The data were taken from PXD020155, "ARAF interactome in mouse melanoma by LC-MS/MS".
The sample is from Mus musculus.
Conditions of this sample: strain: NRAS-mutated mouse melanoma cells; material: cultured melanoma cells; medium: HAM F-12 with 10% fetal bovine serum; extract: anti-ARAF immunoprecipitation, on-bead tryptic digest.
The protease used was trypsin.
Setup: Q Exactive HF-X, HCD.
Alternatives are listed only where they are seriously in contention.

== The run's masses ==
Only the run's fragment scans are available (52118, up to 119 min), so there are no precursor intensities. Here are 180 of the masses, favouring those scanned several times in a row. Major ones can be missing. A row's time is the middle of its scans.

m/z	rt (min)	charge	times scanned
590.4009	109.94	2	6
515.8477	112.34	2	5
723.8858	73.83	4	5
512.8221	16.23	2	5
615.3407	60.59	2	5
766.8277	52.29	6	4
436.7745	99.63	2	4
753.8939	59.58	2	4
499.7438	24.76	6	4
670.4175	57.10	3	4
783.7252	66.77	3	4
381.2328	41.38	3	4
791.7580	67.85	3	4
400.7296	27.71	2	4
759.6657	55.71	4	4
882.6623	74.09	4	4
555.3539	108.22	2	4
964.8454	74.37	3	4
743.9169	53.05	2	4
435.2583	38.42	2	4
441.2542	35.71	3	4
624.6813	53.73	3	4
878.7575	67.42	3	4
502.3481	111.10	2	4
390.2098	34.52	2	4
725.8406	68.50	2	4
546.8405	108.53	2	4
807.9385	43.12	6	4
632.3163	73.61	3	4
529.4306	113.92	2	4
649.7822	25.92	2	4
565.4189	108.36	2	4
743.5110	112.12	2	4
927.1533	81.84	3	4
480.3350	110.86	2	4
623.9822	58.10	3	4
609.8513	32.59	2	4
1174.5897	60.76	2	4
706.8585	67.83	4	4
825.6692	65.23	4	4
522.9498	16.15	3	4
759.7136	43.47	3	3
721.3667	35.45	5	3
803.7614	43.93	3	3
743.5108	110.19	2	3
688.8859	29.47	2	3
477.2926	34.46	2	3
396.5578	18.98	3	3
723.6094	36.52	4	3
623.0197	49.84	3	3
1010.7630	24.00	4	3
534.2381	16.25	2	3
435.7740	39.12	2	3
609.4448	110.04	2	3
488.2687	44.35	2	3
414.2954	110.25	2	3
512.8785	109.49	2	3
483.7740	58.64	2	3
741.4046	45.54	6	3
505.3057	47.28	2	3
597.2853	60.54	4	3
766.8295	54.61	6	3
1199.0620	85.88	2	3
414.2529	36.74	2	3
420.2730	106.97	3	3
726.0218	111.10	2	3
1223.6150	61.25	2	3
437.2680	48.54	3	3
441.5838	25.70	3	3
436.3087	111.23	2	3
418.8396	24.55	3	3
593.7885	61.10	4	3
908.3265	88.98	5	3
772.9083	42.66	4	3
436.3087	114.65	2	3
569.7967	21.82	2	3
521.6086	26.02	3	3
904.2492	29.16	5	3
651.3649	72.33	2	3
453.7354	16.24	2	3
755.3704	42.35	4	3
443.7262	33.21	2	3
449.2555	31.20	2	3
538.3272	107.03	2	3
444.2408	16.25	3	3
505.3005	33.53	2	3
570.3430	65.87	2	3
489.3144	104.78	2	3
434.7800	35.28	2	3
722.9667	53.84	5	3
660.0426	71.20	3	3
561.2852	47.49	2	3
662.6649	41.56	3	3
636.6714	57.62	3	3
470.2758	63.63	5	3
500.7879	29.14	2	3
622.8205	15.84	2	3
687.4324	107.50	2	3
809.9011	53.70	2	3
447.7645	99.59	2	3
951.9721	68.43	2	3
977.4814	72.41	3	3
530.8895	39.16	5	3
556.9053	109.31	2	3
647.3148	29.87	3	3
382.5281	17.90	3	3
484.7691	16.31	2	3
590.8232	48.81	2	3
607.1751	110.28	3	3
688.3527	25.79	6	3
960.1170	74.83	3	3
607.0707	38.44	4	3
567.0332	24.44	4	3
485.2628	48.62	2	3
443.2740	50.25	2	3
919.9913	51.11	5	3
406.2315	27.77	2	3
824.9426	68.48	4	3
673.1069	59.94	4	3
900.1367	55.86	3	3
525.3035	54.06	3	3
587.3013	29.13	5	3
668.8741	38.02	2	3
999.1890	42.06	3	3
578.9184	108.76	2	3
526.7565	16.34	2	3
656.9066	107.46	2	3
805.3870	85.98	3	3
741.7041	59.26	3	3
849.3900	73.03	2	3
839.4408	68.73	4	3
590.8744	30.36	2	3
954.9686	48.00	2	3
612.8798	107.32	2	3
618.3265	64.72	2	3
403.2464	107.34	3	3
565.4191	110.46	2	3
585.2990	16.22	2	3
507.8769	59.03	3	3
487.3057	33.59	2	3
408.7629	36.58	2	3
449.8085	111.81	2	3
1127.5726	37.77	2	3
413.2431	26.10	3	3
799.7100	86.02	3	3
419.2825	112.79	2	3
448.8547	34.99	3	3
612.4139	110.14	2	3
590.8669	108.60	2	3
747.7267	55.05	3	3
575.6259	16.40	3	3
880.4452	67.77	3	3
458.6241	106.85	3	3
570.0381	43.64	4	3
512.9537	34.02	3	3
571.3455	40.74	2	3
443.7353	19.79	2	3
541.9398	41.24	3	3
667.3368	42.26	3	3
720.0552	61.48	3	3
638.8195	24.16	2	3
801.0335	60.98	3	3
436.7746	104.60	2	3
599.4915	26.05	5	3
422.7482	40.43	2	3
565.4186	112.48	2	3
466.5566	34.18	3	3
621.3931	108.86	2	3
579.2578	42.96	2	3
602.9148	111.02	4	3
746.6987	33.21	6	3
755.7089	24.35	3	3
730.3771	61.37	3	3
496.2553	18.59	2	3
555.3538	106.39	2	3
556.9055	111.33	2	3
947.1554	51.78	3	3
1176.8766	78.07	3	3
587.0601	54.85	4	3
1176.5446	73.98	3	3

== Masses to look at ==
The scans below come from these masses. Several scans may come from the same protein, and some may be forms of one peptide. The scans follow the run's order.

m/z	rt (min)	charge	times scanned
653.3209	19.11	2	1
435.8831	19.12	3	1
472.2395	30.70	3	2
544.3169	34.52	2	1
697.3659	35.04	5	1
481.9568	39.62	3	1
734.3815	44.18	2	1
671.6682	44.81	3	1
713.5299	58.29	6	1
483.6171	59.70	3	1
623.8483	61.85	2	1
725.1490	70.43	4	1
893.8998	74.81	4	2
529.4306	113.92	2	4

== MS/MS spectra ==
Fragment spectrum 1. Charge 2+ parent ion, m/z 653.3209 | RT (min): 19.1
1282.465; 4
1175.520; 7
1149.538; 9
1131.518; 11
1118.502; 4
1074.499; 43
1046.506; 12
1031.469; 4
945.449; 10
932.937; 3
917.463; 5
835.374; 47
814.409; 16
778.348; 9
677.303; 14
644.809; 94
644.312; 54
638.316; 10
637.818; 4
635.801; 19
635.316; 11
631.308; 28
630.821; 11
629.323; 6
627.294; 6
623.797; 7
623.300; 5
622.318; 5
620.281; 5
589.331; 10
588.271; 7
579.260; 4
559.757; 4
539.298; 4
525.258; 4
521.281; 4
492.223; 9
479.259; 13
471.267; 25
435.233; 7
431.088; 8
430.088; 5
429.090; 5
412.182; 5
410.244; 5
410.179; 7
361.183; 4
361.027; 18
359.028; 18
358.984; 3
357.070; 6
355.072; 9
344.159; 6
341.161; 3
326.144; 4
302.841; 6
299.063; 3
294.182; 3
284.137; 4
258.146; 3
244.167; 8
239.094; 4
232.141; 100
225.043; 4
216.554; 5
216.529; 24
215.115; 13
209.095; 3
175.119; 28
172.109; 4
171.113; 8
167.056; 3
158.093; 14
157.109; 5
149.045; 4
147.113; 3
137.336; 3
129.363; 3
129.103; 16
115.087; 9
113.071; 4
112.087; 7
Annotation: y1 (175.119) | y2 (232.141) | y3 (361.183) | y4 (492.223) | y5 (620.281) | y6 (677.303) | y7 (778.348) | y8 (835.374) | b2 (171.113) | b3 (258.146) | b5 (471.267) | b9 (814.409) | b10 (945.449) | b11 (1074.499) | b12 (1131.518) | y1-18 (157.109) | y1-17 (158.093) | y2-17 (215.115) | y3-17 (344.159) | y10-17 (1031.469) | y11-17 (1118.502) | y11-17(2+) (559.757) | y12-17 (1175.520) | y12-17(2+) (588.271) | a10 (917.463) | a11 (1046.506) | precursor-18(2+) (644.312) | precursor-17(2+) (644.809) | Imm-R-17 (112.087)
First choice: LGSGRGTGQMEGR
Match confidence: 0.99
Source protein: Ras GTPase-activating protein-binding protein 2 (G3bp2, P97379)

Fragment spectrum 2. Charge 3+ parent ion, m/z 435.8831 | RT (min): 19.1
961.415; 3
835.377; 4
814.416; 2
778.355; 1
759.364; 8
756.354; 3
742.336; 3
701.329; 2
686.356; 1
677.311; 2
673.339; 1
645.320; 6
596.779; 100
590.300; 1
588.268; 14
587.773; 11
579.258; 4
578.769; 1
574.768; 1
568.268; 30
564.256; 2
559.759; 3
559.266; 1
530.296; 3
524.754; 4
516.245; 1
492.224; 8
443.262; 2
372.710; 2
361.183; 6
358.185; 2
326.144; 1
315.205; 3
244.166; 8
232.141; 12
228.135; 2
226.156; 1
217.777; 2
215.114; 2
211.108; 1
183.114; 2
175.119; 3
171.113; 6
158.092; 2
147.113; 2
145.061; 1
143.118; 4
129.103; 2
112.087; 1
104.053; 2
Same neutral mass as scan 1, at another charge and at about the same time. Recurring here: scan 1's b9, y1, y2, y3, y4, y6, y7 and y8.
Annotation: y1 (175.119) | y2 (232.141) | y3 (361.183) | y4 (492.224) | y6 (677.311) | y7 (778.355) | y8 (835.377) | y10(2+) (524.754) | y11(2+) (568.268) | y12(2+) (596.779) | b2 (171.113) | b8 (686.356) | b9 (814.416) | y1-17 (158.092) | y2-17 (215.114) | y11-18(2+) (559.266) | y11-17(2+) (559.759) | y12-18(2+) (587.773) | y12-17(2+) (588.268) | a2 (143.118) | int GS (145.061) | int GSGR (358.185) | Imm-M (104.053) | Imm-R-17 (112.087)
First choice: LGSGRGTGQMEGR
Match confidence: 0.99
Source protein: Ras GTPase-activating protein-binding protein 2 (G3bp2, P97379)
Likely co-fragmented peptide: LNDSQAPK (2+), giving y1 (147.113) | b2 (228.135) | y2 (244.166) | y3 (315.205) | y4 (443.262) | y5 (530.296) | y6 (645.320) | y7 (759.364)

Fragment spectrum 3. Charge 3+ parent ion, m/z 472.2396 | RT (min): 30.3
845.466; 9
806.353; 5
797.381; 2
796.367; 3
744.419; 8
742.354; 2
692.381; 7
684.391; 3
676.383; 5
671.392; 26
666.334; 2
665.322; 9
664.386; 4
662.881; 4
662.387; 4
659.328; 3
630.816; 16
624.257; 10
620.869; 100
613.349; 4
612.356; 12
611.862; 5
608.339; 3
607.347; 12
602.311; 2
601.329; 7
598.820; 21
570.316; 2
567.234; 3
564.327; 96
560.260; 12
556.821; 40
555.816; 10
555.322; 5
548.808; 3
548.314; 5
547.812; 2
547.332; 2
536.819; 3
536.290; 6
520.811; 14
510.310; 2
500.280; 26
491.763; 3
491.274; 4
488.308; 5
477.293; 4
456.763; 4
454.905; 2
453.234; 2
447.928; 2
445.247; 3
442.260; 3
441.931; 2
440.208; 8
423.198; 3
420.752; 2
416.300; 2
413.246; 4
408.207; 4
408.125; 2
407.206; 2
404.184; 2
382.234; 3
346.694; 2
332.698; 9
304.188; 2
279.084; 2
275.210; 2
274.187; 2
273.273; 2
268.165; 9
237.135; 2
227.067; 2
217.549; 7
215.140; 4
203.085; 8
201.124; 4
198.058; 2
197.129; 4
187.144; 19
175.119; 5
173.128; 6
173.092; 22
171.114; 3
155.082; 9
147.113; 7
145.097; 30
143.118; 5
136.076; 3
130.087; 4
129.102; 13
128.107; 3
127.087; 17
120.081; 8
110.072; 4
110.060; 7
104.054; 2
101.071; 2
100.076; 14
Annotation: y1 (175.119) | y5 (567.234) | y6 (624.257) | y12(2+) (602.311) | y13(2+) (630.816) | y14(3+) (453.234) | b2 (155.082) | b8 (692.381) | b8(2+) (346.694) | y6-64 (560.260) | y7-64 (659.328) | y13-64(2+) (598.820) | a2 (127.087) | a8 (664.386) | Imm-M (104.054)
First choice: GPGGPRGIVGGGM(ox)MR
Match confidence: 0.50
Not ruled out: GPGGPRGIVGGGMM(ox)R, 0.40
Source protein: Ras GTPase-activating protein-binding protein 2 (G3bp2, P97379)

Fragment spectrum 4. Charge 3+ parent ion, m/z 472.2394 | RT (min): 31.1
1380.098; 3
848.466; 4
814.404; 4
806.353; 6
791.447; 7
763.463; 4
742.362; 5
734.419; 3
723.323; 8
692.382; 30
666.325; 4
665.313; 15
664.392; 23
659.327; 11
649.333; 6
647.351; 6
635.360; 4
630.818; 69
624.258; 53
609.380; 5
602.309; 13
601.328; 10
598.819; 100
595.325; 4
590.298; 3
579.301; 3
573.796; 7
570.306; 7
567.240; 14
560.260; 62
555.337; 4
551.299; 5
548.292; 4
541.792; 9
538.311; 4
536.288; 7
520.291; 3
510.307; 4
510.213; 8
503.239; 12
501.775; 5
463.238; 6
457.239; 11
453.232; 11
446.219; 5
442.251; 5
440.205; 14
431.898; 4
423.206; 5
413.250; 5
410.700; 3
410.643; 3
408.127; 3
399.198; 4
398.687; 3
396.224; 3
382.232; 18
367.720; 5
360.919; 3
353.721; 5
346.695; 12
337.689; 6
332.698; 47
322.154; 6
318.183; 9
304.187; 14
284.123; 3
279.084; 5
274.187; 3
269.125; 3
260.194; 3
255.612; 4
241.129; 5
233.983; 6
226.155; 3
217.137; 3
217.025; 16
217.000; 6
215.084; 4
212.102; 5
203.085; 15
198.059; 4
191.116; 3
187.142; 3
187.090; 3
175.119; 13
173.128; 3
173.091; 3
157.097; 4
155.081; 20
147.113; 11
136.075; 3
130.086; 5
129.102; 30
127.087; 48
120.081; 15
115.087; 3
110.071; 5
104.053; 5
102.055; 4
Annotation: y1 (175.119) | y2 (322.154) | y4 (510.213) | y4(2+) (255.612) | y5 (567.240) | y5(2+) (284.123) | y6 (624.258) | y7 (723.323) | y11(2+) (573.796) | y12(2+) (602.309) | y13(2+) (630.818) | y14(3+) (453.232) | b2 (155.081) | b3 (212.102) | b4 (269.125) | b7 (579.301) | b8 (692.382) | b8(2+) (346.695) | b9 (791.447) | b9(2+) (396.224) | b10 (848.466) | y4-64 (446.219) | y5-64 (503.239) | y6-64 (560.260) | y7-64 (659.327) | y12-64(2+) (570.306) | y13-64(2+) (598.819) | b8-18(2+) (337.689) | a2 (127.087) | a4 (241.129) | a8 (664.392) | Imm-M (104.053)
First choice: GPGGPRGIVGGGMM(ox)R
Match confidence: 0.85
Not ruled out: GPGGPRGIVGGGM(ox)MR, 0.15
Source protein: Ras GTPase-activating protein-binding protein 2 (G3bp2, P97379)

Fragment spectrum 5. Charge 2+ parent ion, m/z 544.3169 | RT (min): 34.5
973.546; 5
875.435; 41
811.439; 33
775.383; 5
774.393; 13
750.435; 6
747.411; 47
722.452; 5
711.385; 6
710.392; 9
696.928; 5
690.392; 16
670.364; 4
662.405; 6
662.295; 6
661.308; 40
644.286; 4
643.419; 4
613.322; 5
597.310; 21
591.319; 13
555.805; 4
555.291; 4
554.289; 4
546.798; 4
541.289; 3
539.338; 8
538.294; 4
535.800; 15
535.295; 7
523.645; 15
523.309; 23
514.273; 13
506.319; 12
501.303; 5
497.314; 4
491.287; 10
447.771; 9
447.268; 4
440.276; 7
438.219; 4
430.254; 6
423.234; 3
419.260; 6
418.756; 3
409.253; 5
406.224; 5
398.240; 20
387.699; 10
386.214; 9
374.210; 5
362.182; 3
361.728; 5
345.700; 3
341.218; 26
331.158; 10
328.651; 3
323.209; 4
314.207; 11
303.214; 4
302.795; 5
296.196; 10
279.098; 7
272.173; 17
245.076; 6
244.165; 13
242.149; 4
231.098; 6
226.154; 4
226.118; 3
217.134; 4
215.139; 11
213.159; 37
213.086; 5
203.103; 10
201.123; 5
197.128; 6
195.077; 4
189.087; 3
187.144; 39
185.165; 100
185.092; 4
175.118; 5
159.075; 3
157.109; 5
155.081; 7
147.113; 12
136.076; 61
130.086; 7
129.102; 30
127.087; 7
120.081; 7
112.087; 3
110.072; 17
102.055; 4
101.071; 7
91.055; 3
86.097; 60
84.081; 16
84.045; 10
Annotation: y1 (147.113) | y2 (244.165) | y3 (341.218) | y4 (398.240) | b5 (591.319) | b6 (690.392) | b6(2+) (345.700) | b7 (747.411) | b7(2+) (374.210) | y1-18 (129.102) | y1-17 (130.086) | y2-18 (226.154) | y3-18 (323.209) | precursor-17(2+) (535.800) | Imm-K-17 (84.081) | Imm-L/I (86.097) | Imm-R-17 (112.087) | Imm-Y (136.076)
First choice: RYSLAVGPPK
Match confidence: 0.99
Source protein: Protein SPT2 homolog (Spty2d1, Q68FG3)

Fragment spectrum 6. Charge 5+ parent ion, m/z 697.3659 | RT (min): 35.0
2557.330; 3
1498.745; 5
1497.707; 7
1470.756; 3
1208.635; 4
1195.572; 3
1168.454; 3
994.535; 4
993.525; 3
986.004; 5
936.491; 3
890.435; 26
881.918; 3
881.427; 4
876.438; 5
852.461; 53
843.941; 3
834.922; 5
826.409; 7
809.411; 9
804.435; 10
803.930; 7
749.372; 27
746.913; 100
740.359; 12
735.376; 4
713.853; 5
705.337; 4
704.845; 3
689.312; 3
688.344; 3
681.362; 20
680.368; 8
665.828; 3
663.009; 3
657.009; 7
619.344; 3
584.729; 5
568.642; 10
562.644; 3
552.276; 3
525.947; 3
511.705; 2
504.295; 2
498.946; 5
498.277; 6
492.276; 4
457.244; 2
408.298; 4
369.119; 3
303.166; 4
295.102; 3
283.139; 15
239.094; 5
Annotation: y15(2+) (746.913) | y15(3+) (498.277) | y16(2+) (803.930) | y17(2+) (852.461) | y17(3+) (568.642) | y20(2+) (993.525) | b3 (303.166) | b5 (457.244) | b10 (994.535) | b15(2+) (713.853) | b16(2+) (749.372) | b18(2+) (826.409) | b19(2+) (890.435) | y7-18 (681.362) | y17-17(2+) (843.941) | y19-17(2+) (936.491) | b15-18(2+) (704.845) | b15-17(2+) (705.337) | b16-18(2+) (740.359) | b19-18(2+) (881.427) | b19-17(2+) (881.918) | int QPG (283.139) | y16(2+) iso1 (804.435)
First choice: SKSPGVRQPGSNSGSAPGQPNPGTARPTLSSGPVPR
Match confidence: 0.90
Source protein: Protein SPT2 homolog (Spty2d1, Q68FG3)

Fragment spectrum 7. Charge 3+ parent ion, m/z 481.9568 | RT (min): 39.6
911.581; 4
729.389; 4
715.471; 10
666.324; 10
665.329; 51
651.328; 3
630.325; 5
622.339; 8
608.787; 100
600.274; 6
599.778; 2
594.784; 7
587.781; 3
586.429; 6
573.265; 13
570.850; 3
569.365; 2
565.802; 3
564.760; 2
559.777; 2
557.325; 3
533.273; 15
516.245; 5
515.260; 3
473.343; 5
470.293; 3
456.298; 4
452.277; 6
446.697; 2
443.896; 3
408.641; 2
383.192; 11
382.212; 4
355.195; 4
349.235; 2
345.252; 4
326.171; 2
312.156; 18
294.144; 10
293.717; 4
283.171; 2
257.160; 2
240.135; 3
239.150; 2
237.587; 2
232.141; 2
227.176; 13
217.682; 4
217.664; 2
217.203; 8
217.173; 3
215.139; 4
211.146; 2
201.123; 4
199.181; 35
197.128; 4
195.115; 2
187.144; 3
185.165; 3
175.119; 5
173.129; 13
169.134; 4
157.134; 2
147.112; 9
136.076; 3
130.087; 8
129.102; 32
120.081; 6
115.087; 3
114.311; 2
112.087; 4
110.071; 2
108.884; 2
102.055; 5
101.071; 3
Annotation: y1 (147.112) | y3 (345.252) | y3(2+) (173.129) | y4 (473.343) | y5 (586.429) | y5(2+) (293.717) | y6 (715.471) | y8 (911.581) | y8(2+) (456.298) | b2 (257.160) | b4 (533.273) | b5 (630.325) | b6 (729.389) | y1-18 (129.102) | y1-17 (130.087) | y6-18(2+) (349.235) | b2-18 (239.150) | b2-17 (240.135) | b2-18(2+) (120.081) | b4-18 (515.260) | b4-17 (516.245) | int EPV (326.171) | int VEIK (470.293) | Imm-Q (101.071) | Imm-E (102.055)
First choice: KQFEPVEIKVVK
Match confidence: 0.99
Source protein: Protein SPT2 homolog (Spty2d1, Q68FG3)

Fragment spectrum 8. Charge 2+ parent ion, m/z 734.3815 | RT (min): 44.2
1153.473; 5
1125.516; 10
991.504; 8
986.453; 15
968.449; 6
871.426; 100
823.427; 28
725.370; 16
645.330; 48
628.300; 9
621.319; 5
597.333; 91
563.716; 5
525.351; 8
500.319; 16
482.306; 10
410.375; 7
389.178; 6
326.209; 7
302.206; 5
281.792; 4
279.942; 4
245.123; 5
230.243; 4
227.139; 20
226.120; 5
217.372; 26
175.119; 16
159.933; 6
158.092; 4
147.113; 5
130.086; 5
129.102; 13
Annotation: y1 (175.119) | y7 (645.330) | y9 (871.426) | y10 (986.453) | y12(2+) (621.319) | b2 (227.139) | b3 (326.209) | b4 (482.306) | b5 (597.333) | b7 (823.427) | y1-17 (158.092) | y2-17 (245.123) | y4-17 (389.178) | y7-17 (628.300) | y10-18 (968.449) | y11-17 (1125.516) | precursor-18(2+) (725.370)
First choice: (ac)-ALVRDPEPAAGSSR
Match confidence: 0.99
Source protein: Rab11 family-interacting protein 5 (Rab11fip5, Q8R361)

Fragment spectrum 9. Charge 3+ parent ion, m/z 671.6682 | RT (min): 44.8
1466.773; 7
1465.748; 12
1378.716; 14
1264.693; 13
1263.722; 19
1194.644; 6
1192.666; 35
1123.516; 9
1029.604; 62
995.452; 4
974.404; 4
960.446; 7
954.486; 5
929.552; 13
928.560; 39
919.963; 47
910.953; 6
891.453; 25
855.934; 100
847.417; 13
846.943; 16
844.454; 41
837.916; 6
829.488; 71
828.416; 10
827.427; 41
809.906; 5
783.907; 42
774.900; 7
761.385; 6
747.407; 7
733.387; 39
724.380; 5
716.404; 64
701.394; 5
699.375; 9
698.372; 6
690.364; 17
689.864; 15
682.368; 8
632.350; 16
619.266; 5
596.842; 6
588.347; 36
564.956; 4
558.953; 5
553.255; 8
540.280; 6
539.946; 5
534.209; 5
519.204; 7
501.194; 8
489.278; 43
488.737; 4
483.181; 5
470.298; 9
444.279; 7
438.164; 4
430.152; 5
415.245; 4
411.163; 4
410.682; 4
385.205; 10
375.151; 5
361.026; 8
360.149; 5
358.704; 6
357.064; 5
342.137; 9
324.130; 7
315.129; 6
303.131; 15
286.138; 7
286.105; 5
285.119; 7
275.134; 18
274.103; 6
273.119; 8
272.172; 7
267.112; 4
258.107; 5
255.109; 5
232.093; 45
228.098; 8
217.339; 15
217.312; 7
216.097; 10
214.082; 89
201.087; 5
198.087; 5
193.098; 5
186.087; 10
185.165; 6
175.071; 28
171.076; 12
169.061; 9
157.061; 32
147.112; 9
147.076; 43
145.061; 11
Annotation: y1 (147.112) | y4 (489.278) | y5 (588.347) | y6 (716.404) | y6(2+) (358.704) | y7 (829.488) | y7(2+) (415.245) | y8 (928.560) | y9 (1029.604) | y10 (1192.666) | y10(2+) (596.842) | y11 (1263.722) | y11(2+) (632.350) | y12 (1378.716) | y12(2+) (689.864) | y13 (1465.748) | y13(2+) (733.387) | y14(2+) (783.907) | y15(2+) (827.427) | y16(2+) (855.934) | y17(2+) (891.453) | y18(2+) (919.963) | b2 (175.071) | b3 (232.093) | b4 (303.131) | b5 (360.149) | y6-17 (699.375) | y13-18(2+) (724.380) | y14-18(2+) (774.900) | y16-18(2+) (846.943) | y16-17(2+) (847.417) | y18-18(2+) (910.953) | y19-18(2+) (954.486) | b2-18 (157.061) | b3-18 (214.082) | b4-18 (285.119) | b5-18 (342.137) | a2 (147.076) | a4 (275.134) | int SG (145.061) | int GAG (186.087) | int SGA-18 (198.087) | int SGA (216.097) | int SGAG (273.119) | int SDA (274.103) | int TSDA (375.151) | y12(2+) iso1 (690.364)
First choice: SSGAGSTSDAYTVIQVGREK
Match confidence: 0.99
Source protein: Rab11 family-interacting protein 5 (Rab11fip5, Q8R361)

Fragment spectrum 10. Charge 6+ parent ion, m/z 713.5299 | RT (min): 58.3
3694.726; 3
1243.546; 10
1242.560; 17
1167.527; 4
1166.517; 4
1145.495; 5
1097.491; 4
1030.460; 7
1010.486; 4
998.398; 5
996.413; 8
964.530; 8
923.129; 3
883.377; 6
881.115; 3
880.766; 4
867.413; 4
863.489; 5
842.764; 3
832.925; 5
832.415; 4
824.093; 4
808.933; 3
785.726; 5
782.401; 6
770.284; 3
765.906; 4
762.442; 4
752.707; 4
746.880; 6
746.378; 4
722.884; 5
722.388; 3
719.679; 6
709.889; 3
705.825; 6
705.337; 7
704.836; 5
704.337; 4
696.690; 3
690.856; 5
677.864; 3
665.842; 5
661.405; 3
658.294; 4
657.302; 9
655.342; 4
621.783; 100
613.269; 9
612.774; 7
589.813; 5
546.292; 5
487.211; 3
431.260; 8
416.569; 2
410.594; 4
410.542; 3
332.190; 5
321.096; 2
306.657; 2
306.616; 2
Annotation: y6 (661.405) | y7 (762.442) | y8 (863.489) | y9 (964.530) | y11(2+) (589.813) | y12(2+) (655.342) | y13(2+) (690.856) | b12(2+) (665.842) | b13(2+) (722.388) | b14(2+) (765.906) | b18(2+) (1010.486) | b19(3+) (719.679) | b20(3+) (752.707) | b21(3+) (785.726) | b26(3+) (923.129) | y14-18(2+) (746.378) | y14-17(2+) (746.880) | y17-18(2+) (867.413) | b13(2+) iso1 (722.884)
First choice: TFRTERPVNSAALSPNYDHVVLGGGQEAMDVTTTSTRIGK
Match confidence: 0.90
Source protein: Eukaryotic translation initiation factor 3 subunit I (Eif3i, Q9QZD9)

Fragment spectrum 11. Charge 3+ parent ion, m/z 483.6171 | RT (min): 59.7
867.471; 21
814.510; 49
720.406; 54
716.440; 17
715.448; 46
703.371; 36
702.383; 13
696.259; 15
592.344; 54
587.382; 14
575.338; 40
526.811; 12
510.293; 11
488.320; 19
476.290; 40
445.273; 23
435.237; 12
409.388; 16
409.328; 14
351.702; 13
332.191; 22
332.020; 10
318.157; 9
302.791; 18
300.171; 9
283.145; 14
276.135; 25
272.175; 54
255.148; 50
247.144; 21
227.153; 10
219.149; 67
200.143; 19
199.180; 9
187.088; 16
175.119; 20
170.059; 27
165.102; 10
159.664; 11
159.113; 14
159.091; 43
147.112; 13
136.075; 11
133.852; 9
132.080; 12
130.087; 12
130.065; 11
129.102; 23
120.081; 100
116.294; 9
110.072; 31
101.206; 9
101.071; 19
Annotation: y1 (175.119) | y4 (488.320) | y5 (587.382) | y6 (715.448) | y7 (814.510) | y8(2+) (476.290) | y9(2+) (526.811) | y10(2+) (575.338) | b2 (300.171) | a2 (272.175) | int PTHV (435.237) | Imm-Q (101.071) | Imm-H (110.072) | Imm-W (159.091)
First choice: WLPTHVQVTVLR
Match confidence: 0.99
Source protein: Rab11 family-interacting protein 5 (Rab11fip5, Q8R361)
Likely co-fragmented peptide: VFQFLNAK (2+), giving y1 (147.112) | b2 (247.144) | y3 (332.191) | y4 (445.273) | y5 (592.344) | y6 (720.406) | y7 (867.471)

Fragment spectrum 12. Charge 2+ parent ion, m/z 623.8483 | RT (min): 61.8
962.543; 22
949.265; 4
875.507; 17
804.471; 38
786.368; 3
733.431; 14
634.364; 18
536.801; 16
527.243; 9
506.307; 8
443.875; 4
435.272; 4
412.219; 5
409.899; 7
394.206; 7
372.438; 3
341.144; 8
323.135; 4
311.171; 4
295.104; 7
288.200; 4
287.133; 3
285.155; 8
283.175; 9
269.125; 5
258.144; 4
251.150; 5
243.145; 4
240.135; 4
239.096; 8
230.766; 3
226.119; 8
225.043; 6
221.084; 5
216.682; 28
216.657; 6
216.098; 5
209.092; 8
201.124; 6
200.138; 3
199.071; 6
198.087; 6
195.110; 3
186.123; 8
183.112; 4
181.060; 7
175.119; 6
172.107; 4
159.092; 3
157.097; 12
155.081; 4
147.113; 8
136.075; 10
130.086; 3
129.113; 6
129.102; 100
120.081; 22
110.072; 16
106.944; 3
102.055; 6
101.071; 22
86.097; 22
Annotation: y1 (175.119) | y2 (288.200) | y3 (435.272) | y4 (506.307) | y5 (634.364) | y6 (733.431) | y7 (804.471) | y8 (875.507) | y9 (962.543) | b2 (157.097) | b3 (285.155) | y10-18(2+) (536.801) | a2 (129.102) | int QS-18 (198.087) | int QS (216.098) | int QSA-18 (269.125) | int QSA (287.133) | Imm-L/I (86.097) | Imm-Q (101.071) | Imm-F (120.081) | Imm-R (129.113)
First choice: GVQSAAVQAFLR
Match confidence: 0.99
Source protein: Protein SPT2 homolog (Spty2d1, Q68FG3)

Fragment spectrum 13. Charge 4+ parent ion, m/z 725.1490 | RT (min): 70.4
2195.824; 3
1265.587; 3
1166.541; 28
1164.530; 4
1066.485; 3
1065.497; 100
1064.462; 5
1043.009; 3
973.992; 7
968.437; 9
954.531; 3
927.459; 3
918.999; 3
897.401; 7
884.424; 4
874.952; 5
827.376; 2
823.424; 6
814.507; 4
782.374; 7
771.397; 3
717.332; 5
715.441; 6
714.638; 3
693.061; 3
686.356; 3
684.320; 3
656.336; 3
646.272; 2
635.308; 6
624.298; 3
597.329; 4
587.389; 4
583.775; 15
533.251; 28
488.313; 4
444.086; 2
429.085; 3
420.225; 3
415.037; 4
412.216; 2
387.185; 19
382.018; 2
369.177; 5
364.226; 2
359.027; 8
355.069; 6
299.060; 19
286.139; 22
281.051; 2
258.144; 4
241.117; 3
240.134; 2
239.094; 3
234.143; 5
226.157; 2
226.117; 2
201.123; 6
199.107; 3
Compared with scan 11, the neutral mass is about 1448.74 Da heavier. The peaks in common include that scan's y4, y5, y6 and y7.
Annotation: y4 (488.313) | y5 (587.389) | y6 (715.441) | y7 (814.507) | b5 (597.329) | b7 (823.424) | b7(2+) (412.216) | b16(2+) (874.952) | b18(2+) (973.992)
First choice: (ac)-ALVRDPEPAAGSSRWLPTHVQVTVLR
Match confidence: 0.90
Source protein: Rab11 family-interacting protein 5 (Rab11fip5, Q8R361)

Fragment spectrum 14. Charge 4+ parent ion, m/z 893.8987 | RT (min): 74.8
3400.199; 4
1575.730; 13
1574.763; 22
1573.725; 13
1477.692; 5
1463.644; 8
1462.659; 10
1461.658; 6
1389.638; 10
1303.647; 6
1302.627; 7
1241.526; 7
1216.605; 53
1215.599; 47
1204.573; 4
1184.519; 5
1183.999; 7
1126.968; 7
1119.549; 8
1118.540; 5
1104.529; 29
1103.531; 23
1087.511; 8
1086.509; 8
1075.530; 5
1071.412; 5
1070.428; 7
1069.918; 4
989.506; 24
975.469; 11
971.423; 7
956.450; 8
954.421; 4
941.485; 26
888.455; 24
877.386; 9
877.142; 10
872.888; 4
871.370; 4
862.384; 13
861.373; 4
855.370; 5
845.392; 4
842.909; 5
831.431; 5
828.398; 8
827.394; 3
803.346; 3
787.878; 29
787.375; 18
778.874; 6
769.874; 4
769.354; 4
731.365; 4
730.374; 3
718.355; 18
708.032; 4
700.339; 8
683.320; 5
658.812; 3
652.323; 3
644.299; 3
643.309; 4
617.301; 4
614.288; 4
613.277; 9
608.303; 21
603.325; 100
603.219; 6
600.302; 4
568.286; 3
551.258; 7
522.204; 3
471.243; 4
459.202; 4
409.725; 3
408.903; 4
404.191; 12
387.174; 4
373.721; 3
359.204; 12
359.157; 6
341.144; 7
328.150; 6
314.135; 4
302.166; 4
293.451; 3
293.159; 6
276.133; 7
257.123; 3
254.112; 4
Annotation: none made
First choice: unassigned

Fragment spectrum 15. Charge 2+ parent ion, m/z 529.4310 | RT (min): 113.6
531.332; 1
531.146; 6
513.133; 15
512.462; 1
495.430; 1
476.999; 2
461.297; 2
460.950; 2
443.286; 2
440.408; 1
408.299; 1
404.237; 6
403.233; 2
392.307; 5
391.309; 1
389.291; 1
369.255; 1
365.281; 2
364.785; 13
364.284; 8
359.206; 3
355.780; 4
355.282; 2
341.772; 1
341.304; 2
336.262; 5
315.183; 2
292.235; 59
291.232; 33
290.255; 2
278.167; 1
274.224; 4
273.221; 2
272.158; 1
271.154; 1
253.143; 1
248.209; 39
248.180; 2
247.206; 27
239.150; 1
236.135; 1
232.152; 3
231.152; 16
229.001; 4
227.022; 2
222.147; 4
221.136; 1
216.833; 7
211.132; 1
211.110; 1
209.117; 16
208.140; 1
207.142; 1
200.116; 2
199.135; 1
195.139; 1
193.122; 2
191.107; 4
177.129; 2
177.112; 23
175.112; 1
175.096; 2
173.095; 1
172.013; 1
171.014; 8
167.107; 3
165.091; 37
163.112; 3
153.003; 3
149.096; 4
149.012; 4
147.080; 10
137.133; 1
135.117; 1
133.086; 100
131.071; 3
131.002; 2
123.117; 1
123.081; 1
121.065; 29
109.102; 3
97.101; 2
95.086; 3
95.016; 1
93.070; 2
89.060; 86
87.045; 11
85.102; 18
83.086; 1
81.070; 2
Annotation: none made
First choice: no peptide assigned

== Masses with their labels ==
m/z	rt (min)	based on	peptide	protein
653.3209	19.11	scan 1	LGSGRGTGQMEGR	G3bp2
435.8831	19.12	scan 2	LGSGRGTGQMEGR	G3bp2
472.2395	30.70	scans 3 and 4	GPGGPRGIVGGGMM(ox)R (site uncertain)	G3bp2
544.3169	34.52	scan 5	RYSLAVGPPK	Spty2d1
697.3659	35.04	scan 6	SKSPGVRQPGSNSGSAPGQPNPGTARPTLSSGPVPR	Spty2d1
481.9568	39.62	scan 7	KQFEPVEIKVVK	Spty2d1
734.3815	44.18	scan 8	(ac)-ALVRDPEPAAGSSR	Rab11fip5
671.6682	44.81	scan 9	SSGAGSTSDAYTVIQVGREK	Rab11fip5
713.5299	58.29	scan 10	TFRTERPVNSAALSPNYDHVVLGGGQEAMDVTTTSTRIGK	Eif3i
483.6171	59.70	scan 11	WLPTHVQVTVLR	Rab11fip5
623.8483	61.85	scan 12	GVQSAAVQAFLR	Spty2d1
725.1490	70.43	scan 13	(ac)-ALVRDPEPAAGSSRWLPTHVQVTVLR	Rab11fip5
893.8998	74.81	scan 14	unknown	-
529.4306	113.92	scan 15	unknown	-

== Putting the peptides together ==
- Scans 1, 2, 3 and 4: 2 peptides of Ras GTPase-activating protein-binding protein 2 (G3bp2, P97379). These scans cover residues 433-447 and 464-476 of its 482 residues.
- Scans 5, 6, 7 and 12: 4 peptides of Protein SPT2 homolog (Spty2d1, Q68FG3). These scans cover residues 22-31, 38-49, 178-189 and 363-398 of its 682 residues.
- Scans 8, 9, 11 and 13: 4 peptides of Rab11 family-interacting protein 5 (Rab11fip5, Q8R361). These scans cover residues 2-27 and 35-54 of its 645 residues.